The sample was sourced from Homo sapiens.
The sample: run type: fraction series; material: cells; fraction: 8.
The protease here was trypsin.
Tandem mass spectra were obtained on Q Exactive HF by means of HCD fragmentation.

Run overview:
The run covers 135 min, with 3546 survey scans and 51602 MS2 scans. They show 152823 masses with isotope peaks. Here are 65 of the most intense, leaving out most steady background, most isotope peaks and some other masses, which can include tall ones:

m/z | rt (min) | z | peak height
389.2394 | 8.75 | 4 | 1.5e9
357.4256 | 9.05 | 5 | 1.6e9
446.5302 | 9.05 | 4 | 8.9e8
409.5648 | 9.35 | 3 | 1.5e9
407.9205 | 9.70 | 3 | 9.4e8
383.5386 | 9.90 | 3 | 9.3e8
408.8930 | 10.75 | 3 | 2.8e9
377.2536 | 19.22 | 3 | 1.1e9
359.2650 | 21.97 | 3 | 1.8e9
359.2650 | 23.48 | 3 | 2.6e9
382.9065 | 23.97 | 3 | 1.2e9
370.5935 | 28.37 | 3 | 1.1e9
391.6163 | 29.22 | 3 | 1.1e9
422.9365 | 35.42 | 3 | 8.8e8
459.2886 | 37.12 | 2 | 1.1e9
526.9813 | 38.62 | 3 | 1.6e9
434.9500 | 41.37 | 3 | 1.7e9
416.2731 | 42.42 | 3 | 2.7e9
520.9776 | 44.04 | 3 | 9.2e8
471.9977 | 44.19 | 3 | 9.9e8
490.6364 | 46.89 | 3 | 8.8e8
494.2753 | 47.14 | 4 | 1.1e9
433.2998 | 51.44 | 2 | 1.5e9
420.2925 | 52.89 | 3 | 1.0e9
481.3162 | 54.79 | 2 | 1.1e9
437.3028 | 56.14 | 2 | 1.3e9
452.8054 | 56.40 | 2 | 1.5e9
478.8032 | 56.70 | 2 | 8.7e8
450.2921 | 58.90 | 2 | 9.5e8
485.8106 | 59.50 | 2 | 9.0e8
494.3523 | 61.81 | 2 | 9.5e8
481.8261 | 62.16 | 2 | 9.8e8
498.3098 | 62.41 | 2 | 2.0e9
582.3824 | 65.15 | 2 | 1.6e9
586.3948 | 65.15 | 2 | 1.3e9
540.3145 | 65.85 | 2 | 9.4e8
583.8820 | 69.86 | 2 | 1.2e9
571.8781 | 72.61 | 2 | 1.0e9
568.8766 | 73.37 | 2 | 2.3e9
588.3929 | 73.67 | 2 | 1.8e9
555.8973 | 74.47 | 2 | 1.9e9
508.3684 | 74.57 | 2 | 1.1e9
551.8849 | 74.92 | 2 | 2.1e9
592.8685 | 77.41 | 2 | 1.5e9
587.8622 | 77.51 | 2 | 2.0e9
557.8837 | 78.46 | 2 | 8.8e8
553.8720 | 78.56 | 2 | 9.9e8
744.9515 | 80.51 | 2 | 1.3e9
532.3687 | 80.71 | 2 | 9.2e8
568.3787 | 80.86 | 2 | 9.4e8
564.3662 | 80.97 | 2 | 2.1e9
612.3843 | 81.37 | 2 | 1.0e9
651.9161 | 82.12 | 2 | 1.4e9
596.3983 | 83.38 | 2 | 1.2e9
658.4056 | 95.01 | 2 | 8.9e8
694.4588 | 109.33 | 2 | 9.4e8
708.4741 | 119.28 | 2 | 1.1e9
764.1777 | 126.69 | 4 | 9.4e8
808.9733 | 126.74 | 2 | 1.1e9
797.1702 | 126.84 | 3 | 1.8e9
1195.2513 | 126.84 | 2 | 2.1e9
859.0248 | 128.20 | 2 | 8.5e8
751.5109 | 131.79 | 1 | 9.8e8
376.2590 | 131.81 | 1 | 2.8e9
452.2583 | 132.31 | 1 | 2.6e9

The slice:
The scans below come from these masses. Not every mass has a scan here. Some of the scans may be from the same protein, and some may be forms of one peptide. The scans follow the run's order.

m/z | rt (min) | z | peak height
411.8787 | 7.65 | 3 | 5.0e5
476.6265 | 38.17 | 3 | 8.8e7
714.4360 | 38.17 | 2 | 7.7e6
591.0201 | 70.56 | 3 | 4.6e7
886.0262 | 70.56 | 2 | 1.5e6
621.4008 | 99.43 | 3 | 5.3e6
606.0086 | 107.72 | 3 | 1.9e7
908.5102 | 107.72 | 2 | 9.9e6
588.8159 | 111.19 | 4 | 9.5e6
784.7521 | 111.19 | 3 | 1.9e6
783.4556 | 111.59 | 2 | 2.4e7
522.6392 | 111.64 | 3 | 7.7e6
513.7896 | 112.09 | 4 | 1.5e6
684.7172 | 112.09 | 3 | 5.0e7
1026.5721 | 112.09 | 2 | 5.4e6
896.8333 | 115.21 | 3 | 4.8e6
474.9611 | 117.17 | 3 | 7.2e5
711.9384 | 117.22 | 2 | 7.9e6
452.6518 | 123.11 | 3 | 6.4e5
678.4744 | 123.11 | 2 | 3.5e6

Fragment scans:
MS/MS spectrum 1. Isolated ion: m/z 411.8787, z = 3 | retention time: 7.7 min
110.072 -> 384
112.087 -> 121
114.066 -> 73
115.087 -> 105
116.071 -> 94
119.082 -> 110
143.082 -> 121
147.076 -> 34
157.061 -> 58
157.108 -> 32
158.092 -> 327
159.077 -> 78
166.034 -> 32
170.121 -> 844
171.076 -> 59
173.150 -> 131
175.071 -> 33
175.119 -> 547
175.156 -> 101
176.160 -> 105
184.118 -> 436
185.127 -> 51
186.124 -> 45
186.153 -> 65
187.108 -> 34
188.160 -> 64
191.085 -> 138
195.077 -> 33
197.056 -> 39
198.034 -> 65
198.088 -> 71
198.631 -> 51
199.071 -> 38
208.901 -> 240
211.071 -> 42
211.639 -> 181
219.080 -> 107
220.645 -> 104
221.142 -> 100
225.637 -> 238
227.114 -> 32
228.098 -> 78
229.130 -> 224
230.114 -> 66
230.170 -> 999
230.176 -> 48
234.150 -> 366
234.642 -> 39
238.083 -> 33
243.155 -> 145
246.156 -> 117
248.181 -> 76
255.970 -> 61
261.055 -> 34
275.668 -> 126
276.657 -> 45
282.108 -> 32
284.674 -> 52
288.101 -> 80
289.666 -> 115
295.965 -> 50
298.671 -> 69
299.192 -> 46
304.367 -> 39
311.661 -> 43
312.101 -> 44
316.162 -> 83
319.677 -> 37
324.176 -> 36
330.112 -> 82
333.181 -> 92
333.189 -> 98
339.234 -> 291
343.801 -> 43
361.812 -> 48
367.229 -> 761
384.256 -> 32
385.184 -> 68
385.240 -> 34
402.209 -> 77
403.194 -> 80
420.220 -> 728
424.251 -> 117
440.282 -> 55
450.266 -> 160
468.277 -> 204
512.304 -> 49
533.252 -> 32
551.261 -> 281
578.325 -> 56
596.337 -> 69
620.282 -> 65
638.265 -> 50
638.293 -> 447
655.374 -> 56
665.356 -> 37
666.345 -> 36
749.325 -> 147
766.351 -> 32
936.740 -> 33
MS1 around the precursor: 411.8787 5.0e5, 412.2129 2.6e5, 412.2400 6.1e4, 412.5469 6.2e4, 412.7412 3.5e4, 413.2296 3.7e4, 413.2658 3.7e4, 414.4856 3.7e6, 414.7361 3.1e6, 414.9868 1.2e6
Best hit: (tmt)-HTQSMSSAR (very strong, 99%)
Assignments:
mz,ion
110.072,imm(H)
112.087,imm(R-NH3)
147.076,internal SS-CO
157.061,internal SS-H2O
157.108,y1-H2O
158.092,y1-NH3
159.077,internal SA
175.071,internal SS
175.119,y1
184.118,b1++
191.085,internal SM-CO
219.080,internal SM
225.637,b2-H2O++
229.130,y2-NH3
230.114,internal TQ
230.170,whole tag
234.642,b2++
246.156,y2
289.666,b3-H2O++
298.671,b3++
316.162,y3-NH3
333.181,b4-H2O++
333.189,y3
339.234,a1
367.229,b1
402.209,y4-H2O
403.194,y4-NH3
420.220,y4
440.282,a2
450.266,b2-H2O
468.277,b2
533.252,y5-H2O
551.261,y5
578.325,b3-H2O
596.337,b3
620.282,y6-H2O
638.293,y6
665.356,b4-H2O
666.345,b4-NH3
749.325,y7-NH3
766.351,y7

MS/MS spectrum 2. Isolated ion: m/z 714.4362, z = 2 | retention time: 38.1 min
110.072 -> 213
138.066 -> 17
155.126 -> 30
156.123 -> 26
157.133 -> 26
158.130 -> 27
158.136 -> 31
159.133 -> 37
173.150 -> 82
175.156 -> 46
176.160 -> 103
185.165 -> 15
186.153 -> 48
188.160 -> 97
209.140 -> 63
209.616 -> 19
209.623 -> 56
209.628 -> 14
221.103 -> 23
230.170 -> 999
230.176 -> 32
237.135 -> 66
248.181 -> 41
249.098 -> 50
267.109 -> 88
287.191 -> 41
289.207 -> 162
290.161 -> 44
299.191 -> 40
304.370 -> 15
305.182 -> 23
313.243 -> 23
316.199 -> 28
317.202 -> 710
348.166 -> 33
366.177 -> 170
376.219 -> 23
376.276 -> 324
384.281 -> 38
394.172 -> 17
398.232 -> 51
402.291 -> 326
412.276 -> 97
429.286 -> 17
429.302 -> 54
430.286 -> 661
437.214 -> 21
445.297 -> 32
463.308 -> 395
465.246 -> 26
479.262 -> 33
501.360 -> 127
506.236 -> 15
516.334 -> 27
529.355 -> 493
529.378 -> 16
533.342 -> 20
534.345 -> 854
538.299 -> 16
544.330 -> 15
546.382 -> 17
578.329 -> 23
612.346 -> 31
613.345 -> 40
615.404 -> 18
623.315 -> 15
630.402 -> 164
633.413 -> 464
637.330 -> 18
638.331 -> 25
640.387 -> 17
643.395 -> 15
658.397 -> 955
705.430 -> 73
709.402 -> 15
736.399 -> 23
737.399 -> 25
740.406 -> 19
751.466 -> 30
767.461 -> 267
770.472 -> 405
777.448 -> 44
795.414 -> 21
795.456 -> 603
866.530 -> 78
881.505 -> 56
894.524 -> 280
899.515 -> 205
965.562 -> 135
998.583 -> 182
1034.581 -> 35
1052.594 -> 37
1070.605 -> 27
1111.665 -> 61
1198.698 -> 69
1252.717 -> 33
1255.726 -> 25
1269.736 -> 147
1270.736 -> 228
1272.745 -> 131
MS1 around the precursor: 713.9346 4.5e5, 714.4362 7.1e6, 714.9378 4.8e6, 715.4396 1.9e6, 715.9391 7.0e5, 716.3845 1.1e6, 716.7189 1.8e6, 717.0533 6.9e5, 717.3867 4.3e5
Best hit: (tmt)-SIVEHVASK(tmt) (very strong, 99%)
Assignments:
mz,ion
110.072,imm(H)
209.140,internal HV-CO
230.170,whole tag
237.135,internal HV
249.098,internal EH-H2O
267.109,internal EH
289.207,a1
317.202,b1
348.166,internal VEH-H2O
366.177,internal VEH
376.276,y1
398.232,b5++
402.291,a2
412.276,b2-H2O
430.286,b2
437.214,internal EHVA
445.297,y2-H2O
463.308,y2
465.246,internal VEHV
479.262,internal IVEH
501.360,a3
516.334,y3-H2O
529.355,b3
534.345,y3
615.404,y4-H2O
630.402,a4
633.413,y4
640.387,b4-H2O
658.397,b4
705.430,parent-H2O++
767.461,a5
770.472,y5
777.448,b5-H2O
795.456,b5
866.530,a6
881.505,y6-H2O
894.524,b6
899.515,y6
965.562,b7
998.583,y7
1034.581,b8-H2O
1052.594,b8
1111.665,y8

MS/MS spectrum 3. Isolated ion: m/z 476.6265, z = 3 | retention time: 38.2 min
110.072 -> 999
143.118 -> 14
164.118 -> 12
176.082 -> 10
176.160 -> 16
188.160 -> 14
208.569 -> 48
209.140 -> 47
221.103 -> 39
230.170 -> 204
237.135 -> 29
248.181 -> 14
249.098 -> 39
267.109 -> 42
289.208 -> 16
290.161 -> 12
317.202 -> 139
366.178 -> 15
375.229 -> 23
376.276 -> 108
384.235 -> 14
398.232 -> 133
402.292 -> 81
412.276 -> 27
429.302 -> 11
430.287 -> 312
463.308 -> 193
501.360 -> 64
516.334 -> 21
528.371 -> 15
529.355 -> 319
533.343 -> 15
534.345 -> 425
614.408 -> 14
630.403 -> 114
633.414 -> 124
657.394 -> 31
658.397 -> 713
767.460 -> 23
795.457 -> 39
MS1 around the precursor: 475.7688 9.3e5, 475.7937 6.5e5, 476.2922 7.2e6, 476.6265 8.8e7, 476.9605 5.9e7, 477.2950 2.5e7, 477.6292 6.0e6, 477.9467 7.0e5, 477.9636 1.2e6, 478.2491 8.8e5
The same neutral mass as scan 2, at another charge and at about the same time. The peaks in common include that scan's b3, b4, b5, b5++, y1, y2, y3 and y4.
Best hit: (tmt)-SIVEHVASK(tmt) (very strong, 99%)
Assignments:
mz,ion
110.072,imm(H)
209.140,internal HV-CO
230.170,whole tag
237.135,internal HV
249.098,internal EH-H2O
267.109,internal EH
289.208,a1
317.202,b1
366.178,internal VEH
376.276,y1
398.232,b5++
402.292,a2
412.276,b2-H2O
430.287,b2
463.308,y2
501.360,a3
516.334,y3-H2O
529.355,b3
534.345,y3
630.403,a4
633.414,y4
658.397,b4
767.460,a5
795.457,b5

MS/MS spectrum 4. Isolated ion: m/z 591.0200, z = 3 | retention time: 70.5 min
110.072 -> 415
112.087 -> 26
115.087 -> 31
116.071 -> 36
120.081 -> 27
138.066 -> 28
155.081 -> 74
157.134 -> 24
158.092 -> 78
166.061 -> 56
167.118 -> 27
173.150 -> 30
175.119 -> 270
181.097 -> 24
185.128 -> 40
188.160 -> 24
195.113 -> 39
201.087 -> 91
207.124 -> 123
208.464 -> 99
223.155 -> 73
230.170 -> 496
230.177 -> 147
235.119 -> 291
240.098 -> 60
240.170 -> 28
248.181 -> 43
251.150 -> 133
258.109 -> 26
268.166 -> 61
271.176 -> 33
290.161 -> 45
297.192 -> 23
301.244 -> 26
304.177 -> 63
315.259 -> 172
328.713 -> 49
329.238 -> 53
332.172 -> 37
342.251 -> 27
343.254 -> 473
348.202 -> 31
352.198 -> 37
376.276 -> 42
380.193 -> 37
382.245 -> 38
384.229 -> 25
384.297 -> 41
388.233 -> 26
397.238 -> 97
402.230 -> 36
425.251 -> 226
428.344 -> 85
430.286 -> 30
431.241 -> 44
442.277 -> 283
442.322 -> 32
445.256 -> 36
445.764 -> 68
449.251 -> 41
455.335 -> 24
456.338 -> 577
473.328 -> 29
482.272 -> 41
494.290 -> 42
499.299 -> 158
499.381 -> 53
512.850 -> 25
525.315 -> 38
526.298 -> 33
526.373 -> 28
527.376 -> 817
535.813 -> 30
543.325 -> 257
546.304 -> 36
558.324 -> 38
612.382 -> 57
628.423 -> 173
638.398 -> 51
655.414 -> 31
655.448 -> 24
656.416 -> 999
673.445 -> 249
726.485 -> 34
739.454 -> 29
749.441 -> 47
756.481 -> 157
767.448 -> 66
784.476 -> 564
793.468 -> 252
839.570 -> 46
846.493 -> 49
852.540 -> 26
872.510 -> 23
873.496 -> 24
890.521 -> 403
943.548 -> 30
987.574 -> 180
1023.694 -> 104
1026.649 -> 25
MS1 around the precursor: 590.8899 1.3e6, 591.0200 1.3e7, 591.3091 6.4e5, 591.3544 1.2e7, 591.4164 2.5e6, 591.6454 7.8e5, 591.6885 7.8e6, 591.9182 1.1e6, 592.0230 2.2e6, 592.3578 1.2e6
Best hit: (tmt)-LIAEQPPHLTPGIR (very strong, 99%)
Assignments:
mz,ion
110.072,imm(H)
112.087,imm(R-NH3)
155.081,internal PG
157.134,internal IA-CO
158.092,y1-NH3
167.118,internal PP-CO
175.119,y1
185.128,internal IA
195.113,internal PP
201.087,internal AE
207.124,internal PH-CO
223.155,internal HL-CO
230.170,whole tag
235.119,internal PH
240.098,internal EQ-H2O
251.150,internal HL
258.109,internal EQ
268.166,internal PGI
271.176,y2-NH3
315.259,a1
332.172,internal PPH
343.254,b1
348.202,internal PHL
352.198,internal HLT
388.233,y7-H2O++
397.238,y7++
425.251,y4-NH3
428.344,a2
442.277,y4
445.256,internal PPHL
445.764,y8++
449.251,internal PHLT
456.338,b2
494.290,y9++
499.381,a3
525.315,y5-H2O
526.298,y5-NH3
527.376,b3
543.325,y5
546.304,internal PPHLT
558.324,b8++
628.423,a4
656.416,b4
756.481,a5
767.448,b5-NH3
784.476,b5
793.468,y7
872.510,y8-H2O
873.496,y8-NH3
890.521,y8
987.574,y9

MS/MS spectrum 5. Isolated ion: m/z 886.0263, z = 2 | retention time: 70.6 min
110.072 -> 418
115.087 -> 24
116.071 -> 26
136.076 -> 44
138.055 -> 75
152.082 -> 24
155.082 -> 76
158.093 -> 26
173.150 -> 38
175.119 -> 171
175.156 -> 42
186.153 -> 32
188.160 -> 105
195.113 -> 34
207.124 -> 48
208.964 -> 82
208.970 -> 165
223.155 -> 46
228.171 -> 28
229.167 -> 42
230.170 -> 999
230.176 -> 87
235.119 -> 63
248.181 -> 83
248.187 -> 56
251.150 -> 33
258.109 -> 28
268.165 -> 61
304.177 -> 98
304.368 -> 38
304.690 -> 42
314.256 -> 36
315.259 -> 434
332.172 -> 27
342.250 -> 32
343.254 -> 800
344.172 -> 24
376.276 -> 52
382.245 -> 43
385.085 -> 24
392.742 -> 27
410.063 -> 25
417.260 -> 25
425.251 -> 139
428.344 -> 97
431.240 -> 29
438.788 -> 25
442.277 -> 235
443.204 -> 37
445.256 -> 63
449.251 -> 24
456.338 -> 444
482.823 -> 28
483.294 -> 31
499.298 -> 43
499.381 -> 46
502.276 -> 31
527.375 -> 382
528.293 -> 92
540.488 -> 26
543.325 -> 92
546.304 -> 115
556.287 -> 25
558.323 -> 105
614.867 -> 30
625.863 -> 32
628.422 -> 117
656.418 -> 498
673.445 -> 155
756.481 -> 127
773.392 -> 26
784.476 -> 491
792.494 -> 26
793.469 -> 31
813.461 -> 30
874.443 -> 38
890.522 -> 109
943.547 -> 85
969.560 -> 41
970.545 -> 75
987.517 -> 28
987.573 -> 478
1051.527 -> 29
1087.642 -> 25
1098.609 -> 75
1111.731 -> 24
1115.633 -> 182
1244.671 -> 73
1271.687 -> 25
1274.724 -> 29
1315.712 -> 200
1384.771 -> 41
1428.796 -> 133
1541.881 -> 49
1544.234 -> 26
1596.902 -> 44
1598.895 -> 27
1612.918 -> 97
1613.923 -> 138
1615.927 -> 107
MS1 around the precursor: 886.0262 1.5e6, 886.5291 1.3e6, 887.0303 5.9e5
Same neutral mass as scan 4, in a different charge state and at about the same time. Recurring here: scan 4's b5, b8++, y1, y4, y5, y7, y8 and y9.
Best hit: (tmt)-LIAEQPPHLTPGIR (very strong, 99%)
Assignments:
mz,ion
110.072,imm(H)
155.082,internal PG
158.093,y1-NH3
175.119,y1
195.113,internal PP
207.124,internal PH-CO
223.155,internal HL-CO
230.170,whole tag
235.119,internal PH
251.150,internal HL
258.109,internal EQ
268.165,internal PGI
315.259,a1
332.172,internal PPH
343.254,b1
425.251,y4-NH3
428.344,a2
442.277,y4
445.256,internal PPHL
449.251,internal PHLT
456.338,b2
499.381,a3
527.375,b3
543.325,y5
546.304,internal PPHLT
558.323,b8++
614.867,b9++
628.422,a4
656.418,b4
756.481,a5
784.476,b5
793.469,y7
890.522,y8
969.560,y9-H2O
970.545,y9-NH3
987.573,y9
1087.642,a8
1098.609,b8-NH3
1115.633,b8
1244.671,y11
1315.712,y12
1428.796,y13

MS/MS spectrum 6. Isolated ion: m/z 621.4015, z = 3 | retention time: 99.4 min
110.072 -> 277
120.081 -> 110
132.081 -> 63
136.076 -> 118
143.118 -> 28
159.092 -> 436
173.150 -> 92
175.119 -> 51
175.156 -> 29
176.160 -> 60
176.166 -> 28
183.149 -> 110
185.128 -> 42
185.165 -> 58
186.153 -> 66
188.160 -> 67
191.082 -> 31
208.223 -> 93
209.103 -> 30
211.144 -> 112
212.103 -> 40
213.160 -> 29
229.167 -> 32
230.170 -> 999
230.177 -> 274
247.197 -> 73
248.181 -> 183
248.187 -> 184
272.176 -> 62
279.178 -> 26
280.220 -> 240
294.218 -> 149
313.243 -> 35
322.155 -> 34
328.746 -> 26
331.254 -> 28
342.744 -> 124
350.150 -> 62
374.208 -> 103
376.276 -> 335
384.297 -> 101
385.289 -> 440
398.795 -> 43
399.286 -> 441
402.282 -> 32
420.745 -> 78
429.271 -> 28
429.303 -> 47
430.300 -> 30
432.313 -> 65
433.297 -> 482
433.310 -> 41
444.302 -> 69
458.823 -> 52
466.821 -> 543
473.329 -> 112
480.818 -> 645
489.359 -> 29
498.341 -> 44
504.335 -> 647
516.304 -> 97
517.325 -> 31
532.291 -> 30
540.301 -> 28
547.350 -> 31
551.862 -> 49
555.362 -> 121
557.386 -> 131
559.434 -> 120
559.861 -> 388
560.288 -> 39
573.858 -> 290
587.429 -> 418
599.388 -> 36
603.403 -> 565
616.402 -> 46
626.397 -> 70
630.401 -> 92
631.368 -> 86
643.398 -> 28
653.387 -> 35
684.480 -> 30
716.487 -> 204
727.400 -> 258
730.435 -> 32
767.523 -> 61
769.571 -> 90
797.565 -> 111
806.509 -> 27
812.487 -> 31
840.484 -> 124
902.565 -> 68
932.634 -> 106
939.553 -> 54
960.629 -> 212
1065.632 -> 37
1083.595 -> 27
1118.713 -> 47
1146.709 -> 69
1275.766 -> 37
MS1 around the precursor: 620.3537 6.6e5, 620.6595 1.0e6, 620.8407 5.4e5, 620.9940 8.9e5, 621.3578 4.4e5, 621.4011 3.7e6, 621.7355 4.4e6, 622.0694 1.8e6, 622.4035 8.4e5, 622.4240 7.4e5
Best hit: (tmt)-K(tmt)PIYWIVAGK(tmt) (very strong, 99%)
Assignments:
mz,ion
136.076,imm(Y)
159.092,imm(W)
183.149,internal PI-CO
185.165,internal IV-CO
211.144,internal PI
213.160,internal IV
230.170,whole tag
294.218,b1++
322.155,internal YW-CO
342.744,b2++
350.150,internal YW
374.208,internal PIY
376.276,y1
399.286,b3++
433.297,y2
480.818,b4++
504.335,y3
559.434,a1
560.288,internal PIYW
573.858,b5++
587.429,b1
603.403,y4
630.401,b6++
684.480,b2
716.487,y5
769.571,a3
797.565,b3
902.565,y6
932.634,a4
960.629,b4
1065.632,y7
1118.713,a5
1146.709,b5
1275.766,y9

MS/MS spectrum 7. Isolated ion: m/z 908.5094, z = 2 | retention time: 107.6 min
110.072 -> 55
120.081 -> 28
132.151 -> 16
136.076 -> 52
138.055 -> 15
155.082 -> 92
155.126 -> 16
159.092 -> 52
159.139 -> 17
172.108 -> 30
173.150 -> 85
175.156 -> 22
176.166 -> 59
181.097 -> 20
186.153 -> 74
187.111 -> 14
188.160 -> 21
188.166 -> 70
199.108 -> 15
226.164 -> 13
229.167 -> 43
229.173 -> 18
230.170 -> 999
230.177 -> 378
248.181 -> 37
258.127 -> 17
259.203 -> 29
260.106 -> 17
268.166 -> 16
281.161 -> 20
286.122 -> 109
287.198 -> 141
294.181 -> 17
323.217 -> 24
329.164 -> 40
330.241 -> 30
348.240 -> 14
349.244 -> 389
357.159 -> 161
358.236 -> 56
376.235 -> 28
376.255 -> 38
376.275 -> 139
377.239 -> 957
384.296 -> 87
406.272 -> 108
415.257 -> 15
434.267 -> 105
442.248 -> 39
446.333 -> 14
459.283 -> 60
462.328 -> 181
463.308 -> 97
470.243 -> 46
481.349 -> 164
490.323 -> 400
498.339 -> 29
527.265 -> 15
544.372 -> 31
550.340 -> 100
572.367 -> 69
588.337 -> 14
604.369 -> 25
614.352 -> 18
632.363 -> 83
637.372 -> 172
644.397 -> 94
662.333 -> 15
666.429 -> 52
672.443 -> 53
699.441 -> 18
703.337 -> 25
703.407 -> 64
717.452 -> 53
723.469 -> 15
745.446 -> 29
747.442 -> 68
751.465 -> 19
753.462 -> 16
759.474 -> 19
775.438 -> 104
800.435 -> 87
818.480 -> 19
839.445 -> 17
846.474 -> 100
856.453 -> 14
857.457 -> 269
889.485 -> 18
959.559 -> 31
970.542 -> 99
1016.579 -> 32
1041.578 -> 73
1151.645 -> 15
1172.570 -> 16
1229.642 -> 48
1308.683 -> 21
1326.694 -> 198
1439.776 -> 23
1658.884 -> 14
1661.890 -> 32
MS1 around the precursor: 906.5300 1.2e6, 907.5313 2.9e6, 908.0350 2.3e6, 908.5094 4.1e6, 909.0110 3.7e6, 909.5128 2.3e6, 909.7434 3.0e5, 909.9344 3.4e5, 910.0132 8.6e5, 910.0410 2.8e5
Best hit: (tmt)-FLPGMAIGYSSSK(tmt) (very strong, 99%)
Assignments:
mz,ion
120.081,imm(F)
136.076,imm(Y)
155.082,internal PG
230.170,whole tag
260.106,internal GMA
268.166,internal LPG
286.122,internal PGM
349.244,a1
357.159,internal PGMA
376.275,y1
377.239,b1
462.328,a2
463.308,y2
470.243,internal PGMAI
490.323,b2
527.265,internal PGMAIG
550.340,y3
637.372,y4
644.397,b4
747.442,a5
775.438,b5
800.435,y5
818.480,a6
839.445,y6-H2O
846.474,b6
857.457,y6
959.559,b7
970.542,y7
1016.579,b8
1041.578,y8
1229.642,y10
1308.683,y11-H2O
1326.694,y11
1439.776,y12

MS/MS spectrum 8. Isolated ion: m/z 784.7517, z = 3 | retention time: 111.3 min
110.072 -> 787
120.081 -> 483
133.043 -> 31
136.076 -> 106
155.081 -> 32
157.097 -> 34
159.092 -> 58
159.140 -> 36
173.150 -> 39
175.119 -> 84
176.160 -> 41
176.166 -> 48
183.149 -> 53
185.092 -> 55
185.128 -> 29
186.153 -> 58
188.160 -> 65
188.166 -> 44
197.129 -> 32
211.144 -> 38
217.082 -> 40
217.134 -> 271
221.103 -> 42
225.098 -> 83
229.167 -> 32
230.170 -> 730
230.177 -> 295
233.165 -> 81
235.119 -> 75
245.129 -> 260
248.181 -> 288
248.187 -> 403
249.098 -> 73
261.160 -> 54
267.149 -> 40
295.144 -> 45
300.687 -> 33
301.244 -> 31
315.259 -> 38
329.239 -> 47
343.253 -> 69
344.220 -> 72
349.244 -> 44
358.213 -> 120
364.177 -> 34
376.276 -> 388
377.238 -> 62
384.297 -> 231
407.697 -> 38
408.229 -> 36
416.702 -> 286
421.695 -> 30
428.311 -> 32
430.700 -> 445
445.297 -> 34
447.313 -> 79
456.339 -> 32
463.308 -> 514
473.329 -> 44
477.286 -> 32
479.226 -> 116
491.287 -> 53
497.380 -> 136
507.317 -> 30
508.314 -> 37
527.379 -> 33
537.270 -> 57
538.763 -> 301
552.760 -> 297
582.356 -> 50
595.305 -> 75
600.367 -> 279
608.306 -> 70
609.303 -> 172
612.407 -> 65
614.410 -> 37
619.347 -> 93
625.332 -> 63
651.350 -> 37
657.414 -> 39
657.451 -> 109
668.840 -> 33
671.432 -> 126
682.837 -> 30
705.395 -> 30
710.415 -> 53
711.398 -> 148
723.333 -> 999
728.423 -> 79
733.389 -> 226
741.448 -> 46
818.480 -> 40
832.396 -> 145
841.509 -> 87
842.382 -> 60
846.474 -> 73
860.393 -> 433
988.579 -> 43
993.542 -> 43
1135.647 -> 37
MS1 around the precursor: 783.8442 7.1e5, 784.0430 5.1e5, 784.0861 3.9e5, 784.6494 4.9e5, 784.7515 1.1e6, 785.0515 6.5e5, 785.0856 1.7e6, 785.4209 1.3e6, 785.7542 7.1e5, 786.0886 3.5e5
Best hit: (tmt)-FC(cam)ADHPFLFFIQHSK(tmt) (very strong, 99%)
Assignments:
mz,ion
110.072,imm(H)
120.081,imm(F)
133.043,imm(C(cam))
217.134,internal PF-CO
225.098,internal HS
230.170,whole tag
233.165,internal FL-CO
235.119,internal HP
245.129,internal PF
261.160,internal FL
267.149,internal FF-CO
295.144,internal FF
300.687,y3++
349.244,a1
358.213,internal PFL
376.276,y1
377.238,b1
408.229,internal FLF
421.695,b5-H2O++
430.700,b5++
445.297,y2-H2O
463.308,y2
479.226,b6++
537.270,b2
552.760,b7++
582.356,y3-H2O
600.367,y3
608.306,b3
609.303,b8++
682.837,b9++
710.415,y4-H2O
711.398,y4-NH3
723.333,b4
728.423,y4
832.396,a5
841.509,y5
842.382,b5-H2O
860.393,b5
988.579,y6
1135.647,y7

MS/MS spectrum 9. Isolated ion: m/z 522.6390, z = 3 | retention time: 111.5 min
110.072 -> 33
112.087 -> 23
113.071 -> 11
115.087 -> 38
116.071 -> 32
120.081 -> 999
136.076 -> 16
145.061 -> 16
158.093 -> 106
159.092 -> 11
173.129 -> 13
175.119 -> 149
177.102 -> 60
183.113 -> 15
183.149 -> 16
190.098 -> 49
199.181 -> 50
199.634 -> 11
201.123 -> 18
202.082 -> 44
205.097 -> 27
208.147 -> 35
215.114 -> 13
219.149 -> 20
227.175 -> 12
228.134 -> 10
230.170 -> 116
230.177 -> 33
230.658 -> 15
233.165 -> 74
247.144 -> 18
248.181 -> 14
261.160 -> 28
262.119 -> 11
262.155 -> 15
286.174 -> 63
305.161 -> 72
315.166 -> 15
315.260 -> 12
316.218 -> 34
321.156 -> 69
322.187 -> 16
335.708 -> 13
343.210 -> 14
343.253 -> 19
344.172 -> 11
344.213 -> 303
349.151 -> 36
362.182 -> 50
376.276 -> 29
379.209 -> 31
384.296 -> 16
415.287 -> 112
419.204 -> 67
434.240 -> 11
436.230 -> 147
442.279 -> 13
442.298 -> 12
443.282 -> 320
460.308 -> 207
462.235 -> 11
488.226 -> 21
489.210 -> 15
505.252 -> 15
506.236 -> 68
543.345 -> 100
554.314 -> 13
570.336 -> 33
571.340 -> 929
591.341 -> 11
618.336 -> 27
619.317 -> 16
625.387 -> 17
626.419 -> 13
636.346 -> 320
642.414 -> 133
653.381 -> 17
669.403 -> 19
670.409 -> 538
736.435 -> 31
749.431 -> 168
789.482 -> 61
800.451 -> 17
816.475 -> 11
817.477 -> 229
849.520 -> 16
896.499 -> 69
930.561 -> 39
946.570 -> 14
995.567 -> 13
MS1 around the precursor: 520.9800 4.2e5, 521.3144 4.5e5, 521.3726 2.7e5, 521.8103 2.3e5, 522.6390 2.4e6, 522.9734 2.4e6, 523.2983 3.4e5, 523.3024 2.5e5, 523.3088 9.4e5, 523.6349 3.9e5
Best hit: (tmt)-NVQVFLISGGFR (very strong, 99%)
Assignments:
mz,ion
112.087,imm(R-NH3)
120.081,imm(F)
145.061,internal SG
158.093,y1-NH3
173.129,internal IS-CO
175.119,y1
177.102,internal GF-CO
183.113,internal IS-H2O
199.181,internal LI-CO
201.123,internal IS
202.082,internal SGG
205.097,internal GF
219.149,internal VF-CO
227.175,internal LI
228.134,internal VQ
230.170,whole tag
233.165,internal FL-CO
247.144,internal VF
261.160,internal FL
262.119,internal GGF
305.161,y2-NH3
315.166,internal ISGG
316.218,a1
322.187,y2
344.213,b1
349.151,internal SGGF
362.182,y3-NH3
379.209,y3
415.287,a2
419.204,y4-NH3
436.230,y4
443.282,b2
505.252,y5-H2O
506.236,y5-NH3
543.345,a3
554.314,b3-NH3
571.340,b3
618.336,y6-H2O
619.317,y6-NH3
636.346,y6
642.414,a4
653.381,b4-NH3
670.409,b4
749.431,y7
789.482,a5
800.451,b5-NH3
817.477,b5
896.499,y8
930.561,b6
995.567,y9

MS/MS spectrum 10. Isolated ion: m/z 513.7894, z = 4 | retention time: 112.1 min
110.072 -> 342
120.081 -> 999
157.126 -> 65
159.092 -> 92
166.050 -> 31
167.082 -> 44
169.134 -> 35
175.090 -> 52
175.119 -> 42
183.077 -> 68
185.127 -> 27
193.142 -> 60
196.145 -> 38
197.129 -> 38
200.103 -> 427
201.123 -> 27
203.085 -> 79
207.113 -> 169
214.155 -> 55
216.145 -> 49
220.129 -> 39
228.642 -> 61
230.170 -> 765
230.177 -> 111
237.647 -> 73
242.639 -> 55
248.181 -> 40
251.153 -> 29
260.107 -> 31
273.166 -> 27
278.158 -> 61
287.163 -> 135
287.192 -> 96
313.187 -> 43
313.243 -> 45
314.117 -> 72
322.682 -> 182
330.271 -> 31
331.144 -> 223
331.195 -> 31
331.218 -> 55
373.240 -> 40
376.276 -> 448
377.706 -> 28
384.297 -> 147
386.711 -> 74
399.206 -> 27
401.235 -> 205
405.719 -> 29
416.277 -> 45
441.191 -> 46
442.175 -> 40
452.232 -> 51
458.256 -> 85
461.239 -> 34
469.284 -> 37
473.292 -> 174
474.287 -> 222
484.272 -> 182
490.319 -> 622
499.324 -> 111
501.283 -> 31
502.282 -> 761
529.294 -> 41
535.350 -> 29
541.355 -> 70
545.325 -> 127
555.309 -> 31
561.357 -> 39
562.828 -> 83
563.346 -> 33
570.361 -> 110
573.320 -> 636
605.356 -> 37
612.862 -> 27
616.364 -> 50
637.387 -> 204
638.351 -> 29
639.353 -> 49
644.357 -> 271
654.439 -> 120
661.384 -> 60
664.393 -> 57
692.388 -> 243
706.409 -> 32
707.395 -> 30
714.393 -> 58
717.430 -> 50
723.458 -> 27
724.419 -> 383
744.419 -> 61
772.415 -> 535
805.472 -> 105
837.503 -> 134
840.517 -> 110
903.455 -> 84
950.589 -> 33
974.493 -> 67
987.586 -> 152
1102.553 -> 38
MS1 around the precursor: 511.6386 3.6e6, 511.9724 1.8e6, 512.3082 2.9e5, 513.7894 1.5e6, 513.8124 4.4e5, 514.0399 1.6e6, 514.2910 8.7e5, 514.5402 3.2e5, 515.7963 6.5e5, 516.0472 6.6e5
Best hit: (tmt)-GNTAAQMAQILSFNK(tmt) (very strong, 99%)
Assignments:
mz,ion
120.081,imm(F)
175.090,internal MA-CO
200.103,internal AQ
201.123,internal LS
203.085,internal MA
230.170,whole tag
260.107,internal QM
287.192,b1
313.187,internal AQI
331.144,internal AQM
373.240,a2
376.276,y1
401.235,b2
473.292,y2-NH3
474.287,a3
484.272,b3-H2O
490.319,y2
502.282,b3
545.325,a4
555.309,b4-H2O
573.320,b4
616.364,a5
637.387,y3
644.357,b5
706.409,y4-H2O
707.395,y4-NH3
724.419,y4
744.419,a6
772.415,b6
837.503,y5
903.455,b7
950.589,y6
974.493,b8
1102.553,b9

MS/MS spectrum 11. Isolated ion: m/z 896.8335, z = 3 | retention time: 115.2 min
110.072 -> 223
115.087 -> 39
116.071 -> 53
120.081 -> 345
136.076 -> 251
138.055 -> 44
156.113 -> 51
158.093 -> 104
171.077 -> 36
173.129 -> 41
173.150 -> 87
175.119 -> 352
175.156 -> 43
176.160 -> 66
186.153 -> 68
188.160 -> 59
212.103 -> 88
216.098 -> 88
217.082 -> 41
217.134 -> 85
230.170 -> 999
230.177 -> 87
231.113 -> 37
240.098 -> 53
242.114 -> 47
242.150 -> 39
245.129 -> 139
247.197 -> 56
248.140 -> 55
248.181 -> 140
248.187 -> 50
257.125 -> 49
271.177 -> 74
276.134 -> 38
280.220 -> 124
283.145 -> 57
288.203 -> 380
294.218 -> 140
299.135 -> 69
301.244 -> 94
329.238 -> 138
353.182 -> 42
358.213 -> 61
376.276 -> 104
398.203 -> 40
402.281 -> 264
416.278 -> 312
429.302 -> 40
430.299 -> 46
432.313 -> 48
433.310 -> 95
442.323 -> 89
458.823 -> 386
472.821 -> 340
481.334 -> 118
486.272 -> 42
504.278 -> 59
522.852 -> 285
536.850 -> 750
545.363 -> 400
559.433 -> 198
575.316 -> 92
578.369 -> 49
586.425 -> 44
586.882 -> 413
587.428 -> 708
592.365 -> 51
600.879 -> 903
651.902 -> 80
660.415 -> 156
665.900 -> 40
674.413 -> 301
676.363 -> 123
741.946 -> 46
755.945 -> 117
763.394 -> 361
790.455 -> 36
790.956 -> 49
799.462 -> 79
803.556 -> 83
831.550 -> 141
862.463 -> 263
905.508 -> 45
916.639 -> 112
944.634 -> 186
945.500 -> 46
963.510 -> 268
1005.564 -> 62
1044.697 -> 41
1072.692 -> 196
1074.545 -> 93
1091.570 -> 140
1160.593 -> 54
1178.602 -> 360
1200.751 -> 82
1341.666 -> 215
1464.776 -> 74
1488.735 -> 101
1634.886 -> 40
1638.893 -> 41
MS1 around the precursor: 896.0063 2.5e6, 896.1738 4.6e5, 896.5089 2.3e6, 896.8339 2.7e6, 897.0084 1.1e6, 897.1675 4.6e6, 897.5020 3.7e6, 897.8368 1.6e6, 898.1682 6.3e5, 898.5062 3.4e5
Best hit: (tmt)-K(tmt)PFLQQFYSQTVSTASELR (very strong, 99%)
Assignments:
mz,ion
120.081,imm(F)
136.076,imm(Y)
158.093,y1-NH3
175.119,y1
216.098,internal SQ
217.082,internal SE
217.134,internal PF-CO
230.170,whole tag
242.150,internal LQ
245.129,internal PF
248.140,internal QF-CO
257.125,internal QQ
271.177,y2-NH3
276.134,internal QF
288.203,y2
294.218,b1++
358.213,internal PFL
416.278,b3++
472.821,b4++
486.272,y4-H2O
504.278,y4
536.850,b5++
559.433,a1
575.316,y5
587.428,b1
592.365,b6-NH3++
600.879,b6++
665.900,b7-NH3++
674.413,b7++
676.363,y6
755.945,b8++
763.394,y7
790.455,b9-H2O++
790.956,b9-H2O++ isotope
799.462,b9++
803.556,a3
831.550,b3
862.463,y8
905.508,b11-NH3++
916.639,a4
944.634,b4
945.500,y9-H2O
963.510,y9
1044.697,a5
1072.692,b5
1074.545,y10-NH3
1091.570,y10
1160.593,y11-H2O
1178.602,y11
1200.751,b6
1341.666,y12
1488.735,y13

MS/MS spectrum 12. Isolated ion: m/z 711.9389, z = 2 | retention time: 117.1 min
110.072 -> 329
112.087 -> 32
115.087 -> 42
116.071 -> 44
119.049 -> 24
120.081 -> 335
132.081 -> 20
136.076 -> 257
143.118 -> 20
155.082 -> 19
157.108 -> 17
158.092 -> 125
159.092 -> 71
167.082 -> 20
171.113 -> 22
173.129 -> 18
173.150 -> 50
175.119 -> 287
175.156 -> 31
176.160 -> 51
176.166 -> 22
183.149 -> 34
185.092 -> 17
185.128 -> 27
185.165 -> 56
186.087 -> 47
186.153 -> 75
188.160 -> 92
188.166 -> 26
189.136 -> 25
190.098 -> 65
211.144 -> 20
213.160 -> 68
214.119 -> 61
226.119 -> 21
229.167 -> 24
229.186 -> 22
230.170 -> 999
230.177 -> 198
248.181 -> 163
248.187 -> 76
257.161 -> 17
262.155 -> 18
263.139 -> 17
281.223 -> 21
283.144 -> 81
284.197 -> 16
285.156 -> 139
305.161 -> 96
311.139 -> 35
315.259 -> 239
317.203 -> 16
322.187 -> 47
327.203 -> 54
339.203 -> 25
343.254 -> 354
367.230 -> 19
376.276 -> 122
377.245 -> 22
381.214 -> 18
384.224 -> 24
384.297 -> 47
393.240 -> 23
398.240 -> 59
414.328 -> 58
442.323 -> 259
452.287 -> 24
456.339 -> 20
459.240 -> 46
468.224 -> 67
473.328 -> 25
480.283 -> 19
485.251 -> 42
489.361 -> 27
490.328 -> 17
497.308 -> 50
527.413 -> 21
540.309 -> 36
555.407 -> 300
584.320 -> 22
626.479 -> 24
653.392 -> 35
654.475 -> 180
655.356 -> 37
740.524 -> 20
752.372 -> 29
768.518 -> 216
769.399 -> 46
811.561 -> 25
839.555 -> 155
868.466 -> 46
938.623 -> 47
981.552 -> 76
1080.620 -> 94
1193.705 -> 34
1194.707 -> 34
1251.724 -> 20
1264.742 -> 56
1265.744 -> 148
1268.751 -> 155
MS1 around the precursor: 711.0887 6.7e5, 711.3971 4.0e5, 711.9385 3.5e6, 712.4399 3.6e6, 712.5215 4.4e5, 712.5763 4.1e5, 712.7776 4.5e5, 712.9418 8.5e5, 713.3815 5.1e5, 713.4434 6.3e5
Best hit: (tmt)-LVLVNAVYFR (very strong, 99%)
Assignments:
mz,ion
112.087,imm(R-NH3)
120.081,imm(F)
136.076,imm(Y)
143.118,internal AV-CO
157.108,y1-H2O
158.092,y1-NH3
171.113,internal AV
175.119,y1
185.165,internal VL-CO
186.087,internal NA
213.160,internal VL
214.119,internal VN
230.170,whole tag
263.139,internal VY
283.144,internal YF-CO
285.156,internal VNA
305.161,y2-NH3
311.139,internal YF
315.259,a1
322.187,y2
327.203,internal LVN
343.254,b1
384.224,internal VNAV
398.240,internal LVNA
414.328,a2
442.323,b2
468.224,y3-NH3
485.251,y3
527.413,a3
555.407,b3
584.320,y4
626.479,a4
654.475,b4
655.356,y5
740.524,a5
752.372,y6-NH3
768.518,b5
769.399,y6
811.561,a6
839.555,b6
868.466,y7
938.623,b7
981.552,y8
1080.620,y9

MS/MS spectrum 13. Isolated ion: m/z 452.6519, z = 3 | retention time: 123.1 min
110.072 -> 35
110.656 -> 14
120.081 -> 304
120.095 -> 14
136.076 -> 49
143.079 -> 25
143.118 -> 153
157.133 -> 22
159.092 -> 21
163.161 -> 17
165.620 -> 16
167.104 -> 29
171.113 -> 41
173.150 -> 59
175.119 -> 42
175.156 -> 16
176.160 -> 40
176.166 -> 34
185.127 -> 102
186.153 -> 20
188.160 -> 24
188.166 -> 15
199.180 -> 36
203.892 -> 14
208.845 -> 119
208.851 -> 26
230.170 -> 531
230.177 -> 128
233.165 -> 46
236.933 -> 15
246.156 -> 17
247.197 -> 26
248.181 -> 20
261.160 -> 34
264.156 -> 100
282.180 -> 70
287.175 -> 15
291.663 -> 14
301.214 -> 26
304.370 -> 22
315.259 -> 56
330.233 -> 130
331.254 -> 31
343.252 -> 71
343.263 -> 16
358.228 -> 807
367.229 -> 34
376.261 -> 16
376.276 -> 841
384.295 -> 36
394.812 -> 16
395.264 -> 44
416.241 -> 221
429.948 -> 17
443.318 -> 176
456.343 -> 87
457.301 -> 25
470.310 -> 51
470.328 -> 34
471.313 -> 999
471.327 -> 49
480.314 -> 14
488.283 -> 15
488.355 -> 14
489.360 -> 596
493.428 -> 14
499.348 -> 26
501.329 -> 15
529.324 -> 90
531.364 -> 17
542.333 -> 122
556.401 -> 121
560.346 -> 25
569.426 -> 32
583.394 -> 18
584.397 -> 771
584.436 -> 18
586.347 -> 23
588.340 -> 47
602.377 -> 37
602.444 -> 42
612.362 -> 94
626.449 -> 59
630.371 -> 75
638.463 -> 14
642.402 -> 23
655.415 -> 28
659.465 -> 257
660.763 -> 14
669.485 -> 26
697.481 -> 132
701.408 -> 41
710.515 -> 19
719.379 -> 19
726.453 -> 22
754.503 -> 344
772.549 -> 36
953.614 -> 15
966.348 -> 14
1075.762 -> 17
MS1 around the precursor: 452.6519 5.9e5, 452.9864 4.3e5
Best hit: (tmt)-QLLIGLLK(tmt) (very strong, 99%)
Assignments:
mz,ion
143.118,internal IG-CO
171.113,internal IG
230.170,whole tag
330.233,y4++
358.228,b1
376.276,y1
443.318,y6++
471.313,b2
489.360,y2
556.401,a3
584.397,b3
584.436,y3-H2O
602.444,y3
659.465,y4
669.485,a4
697.481,b4
754.503,b5
772.549,y5

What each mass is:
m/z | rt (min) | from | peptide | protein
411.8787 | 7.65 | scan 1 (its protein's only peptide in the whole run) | (tmt)-HTQSMSSAR | HMG20B (rests on one peptide)
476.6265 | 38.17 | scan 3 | (tmt)-SIVEHVASK(tmt) | PSPH
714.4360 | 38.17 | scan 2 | (tmt)-SIVEHVASK(tmt) | PSPH
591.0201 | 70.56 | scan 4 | (tmt)-LIAEQPPHLTPGIR | PSPH
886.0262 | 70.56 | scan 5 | (tmt)-LIAEQPPHLTPGIR | PSPH
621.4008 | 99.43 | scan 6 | (tmt)-K(tmt)PIYWIVAGK(tmt) | VPS50
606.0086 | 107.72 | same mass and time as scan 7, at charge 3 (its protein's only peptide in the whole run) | (tmt)-FLPGMAIGYSSSK(tmt) | SRM (rests on one peptide)
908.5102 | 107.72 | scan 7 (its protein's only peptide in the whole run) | (tmt)-FLPGMAIGYSSSK(tmt) | SRM (rests on one peptide)
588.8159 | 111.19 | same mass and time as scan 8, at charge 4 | (tmt)-FC(cam)ADHPFLFFIQHSK(tmt) | SERPINB6
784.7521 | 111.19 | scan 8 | (tmt)-FC(cam)ADHPFLFFIQHSK(tmt) | SERPINB6
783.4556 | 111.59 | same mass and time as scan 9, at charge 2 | (tmt)-NVQVFLISGGFR | PSPH
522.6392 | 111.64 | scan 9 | (tmt)-NVQVFLISGGFR | PSPH
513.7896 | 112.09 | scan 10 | (tmt)-GNTAAQMAQILSFNK(tmt) | SERPINB6
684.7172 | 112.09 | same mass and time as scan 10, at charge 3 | (tmt)-GNTAAQMAQILSFNK(tmt) | SERPINB6
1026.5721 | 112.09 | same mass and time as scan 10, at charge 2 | (tmt)-GNTAAQMAQILSFNK(tmt) | SERPINB6
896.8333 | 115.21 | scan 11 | (tmt)-K(tmt)PFLQQFYSQTVSTASELR | VPS50
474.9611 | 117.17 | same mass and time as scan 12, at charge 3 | (tmt)-LVLVNAVYFR | SERPINB6
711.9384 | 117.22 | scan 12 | (tmt)-LVLVNAVYFR | SERPINB6
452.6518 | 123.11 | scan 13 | (tmt)-QLLIGLLK(tmt) | VPS50
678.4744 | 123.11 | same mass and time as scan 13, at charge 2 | (tmt)-QLLIGLLK(tmt) | VPS50

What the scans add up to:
- Scans 2, 3, 4, 5 and 9: 3 peptides of Phosphoserine phosphatase (PSPH, P78330). These scans cover residues 79-92 and 102-122 of its 225 residues.
- Scans 6, 11 and 13: 3 peptides of Syndetin (VPS50, Q96JG6). These scans cover residues 165-172 and 759-787 of its 964 residues.
- Scans 8, 10 and 12: 3 peptides of Serpin B6 (SERPINB6, P35237). These scans cover residues 47-61, 161-170 and 349-363 of its 376 residues.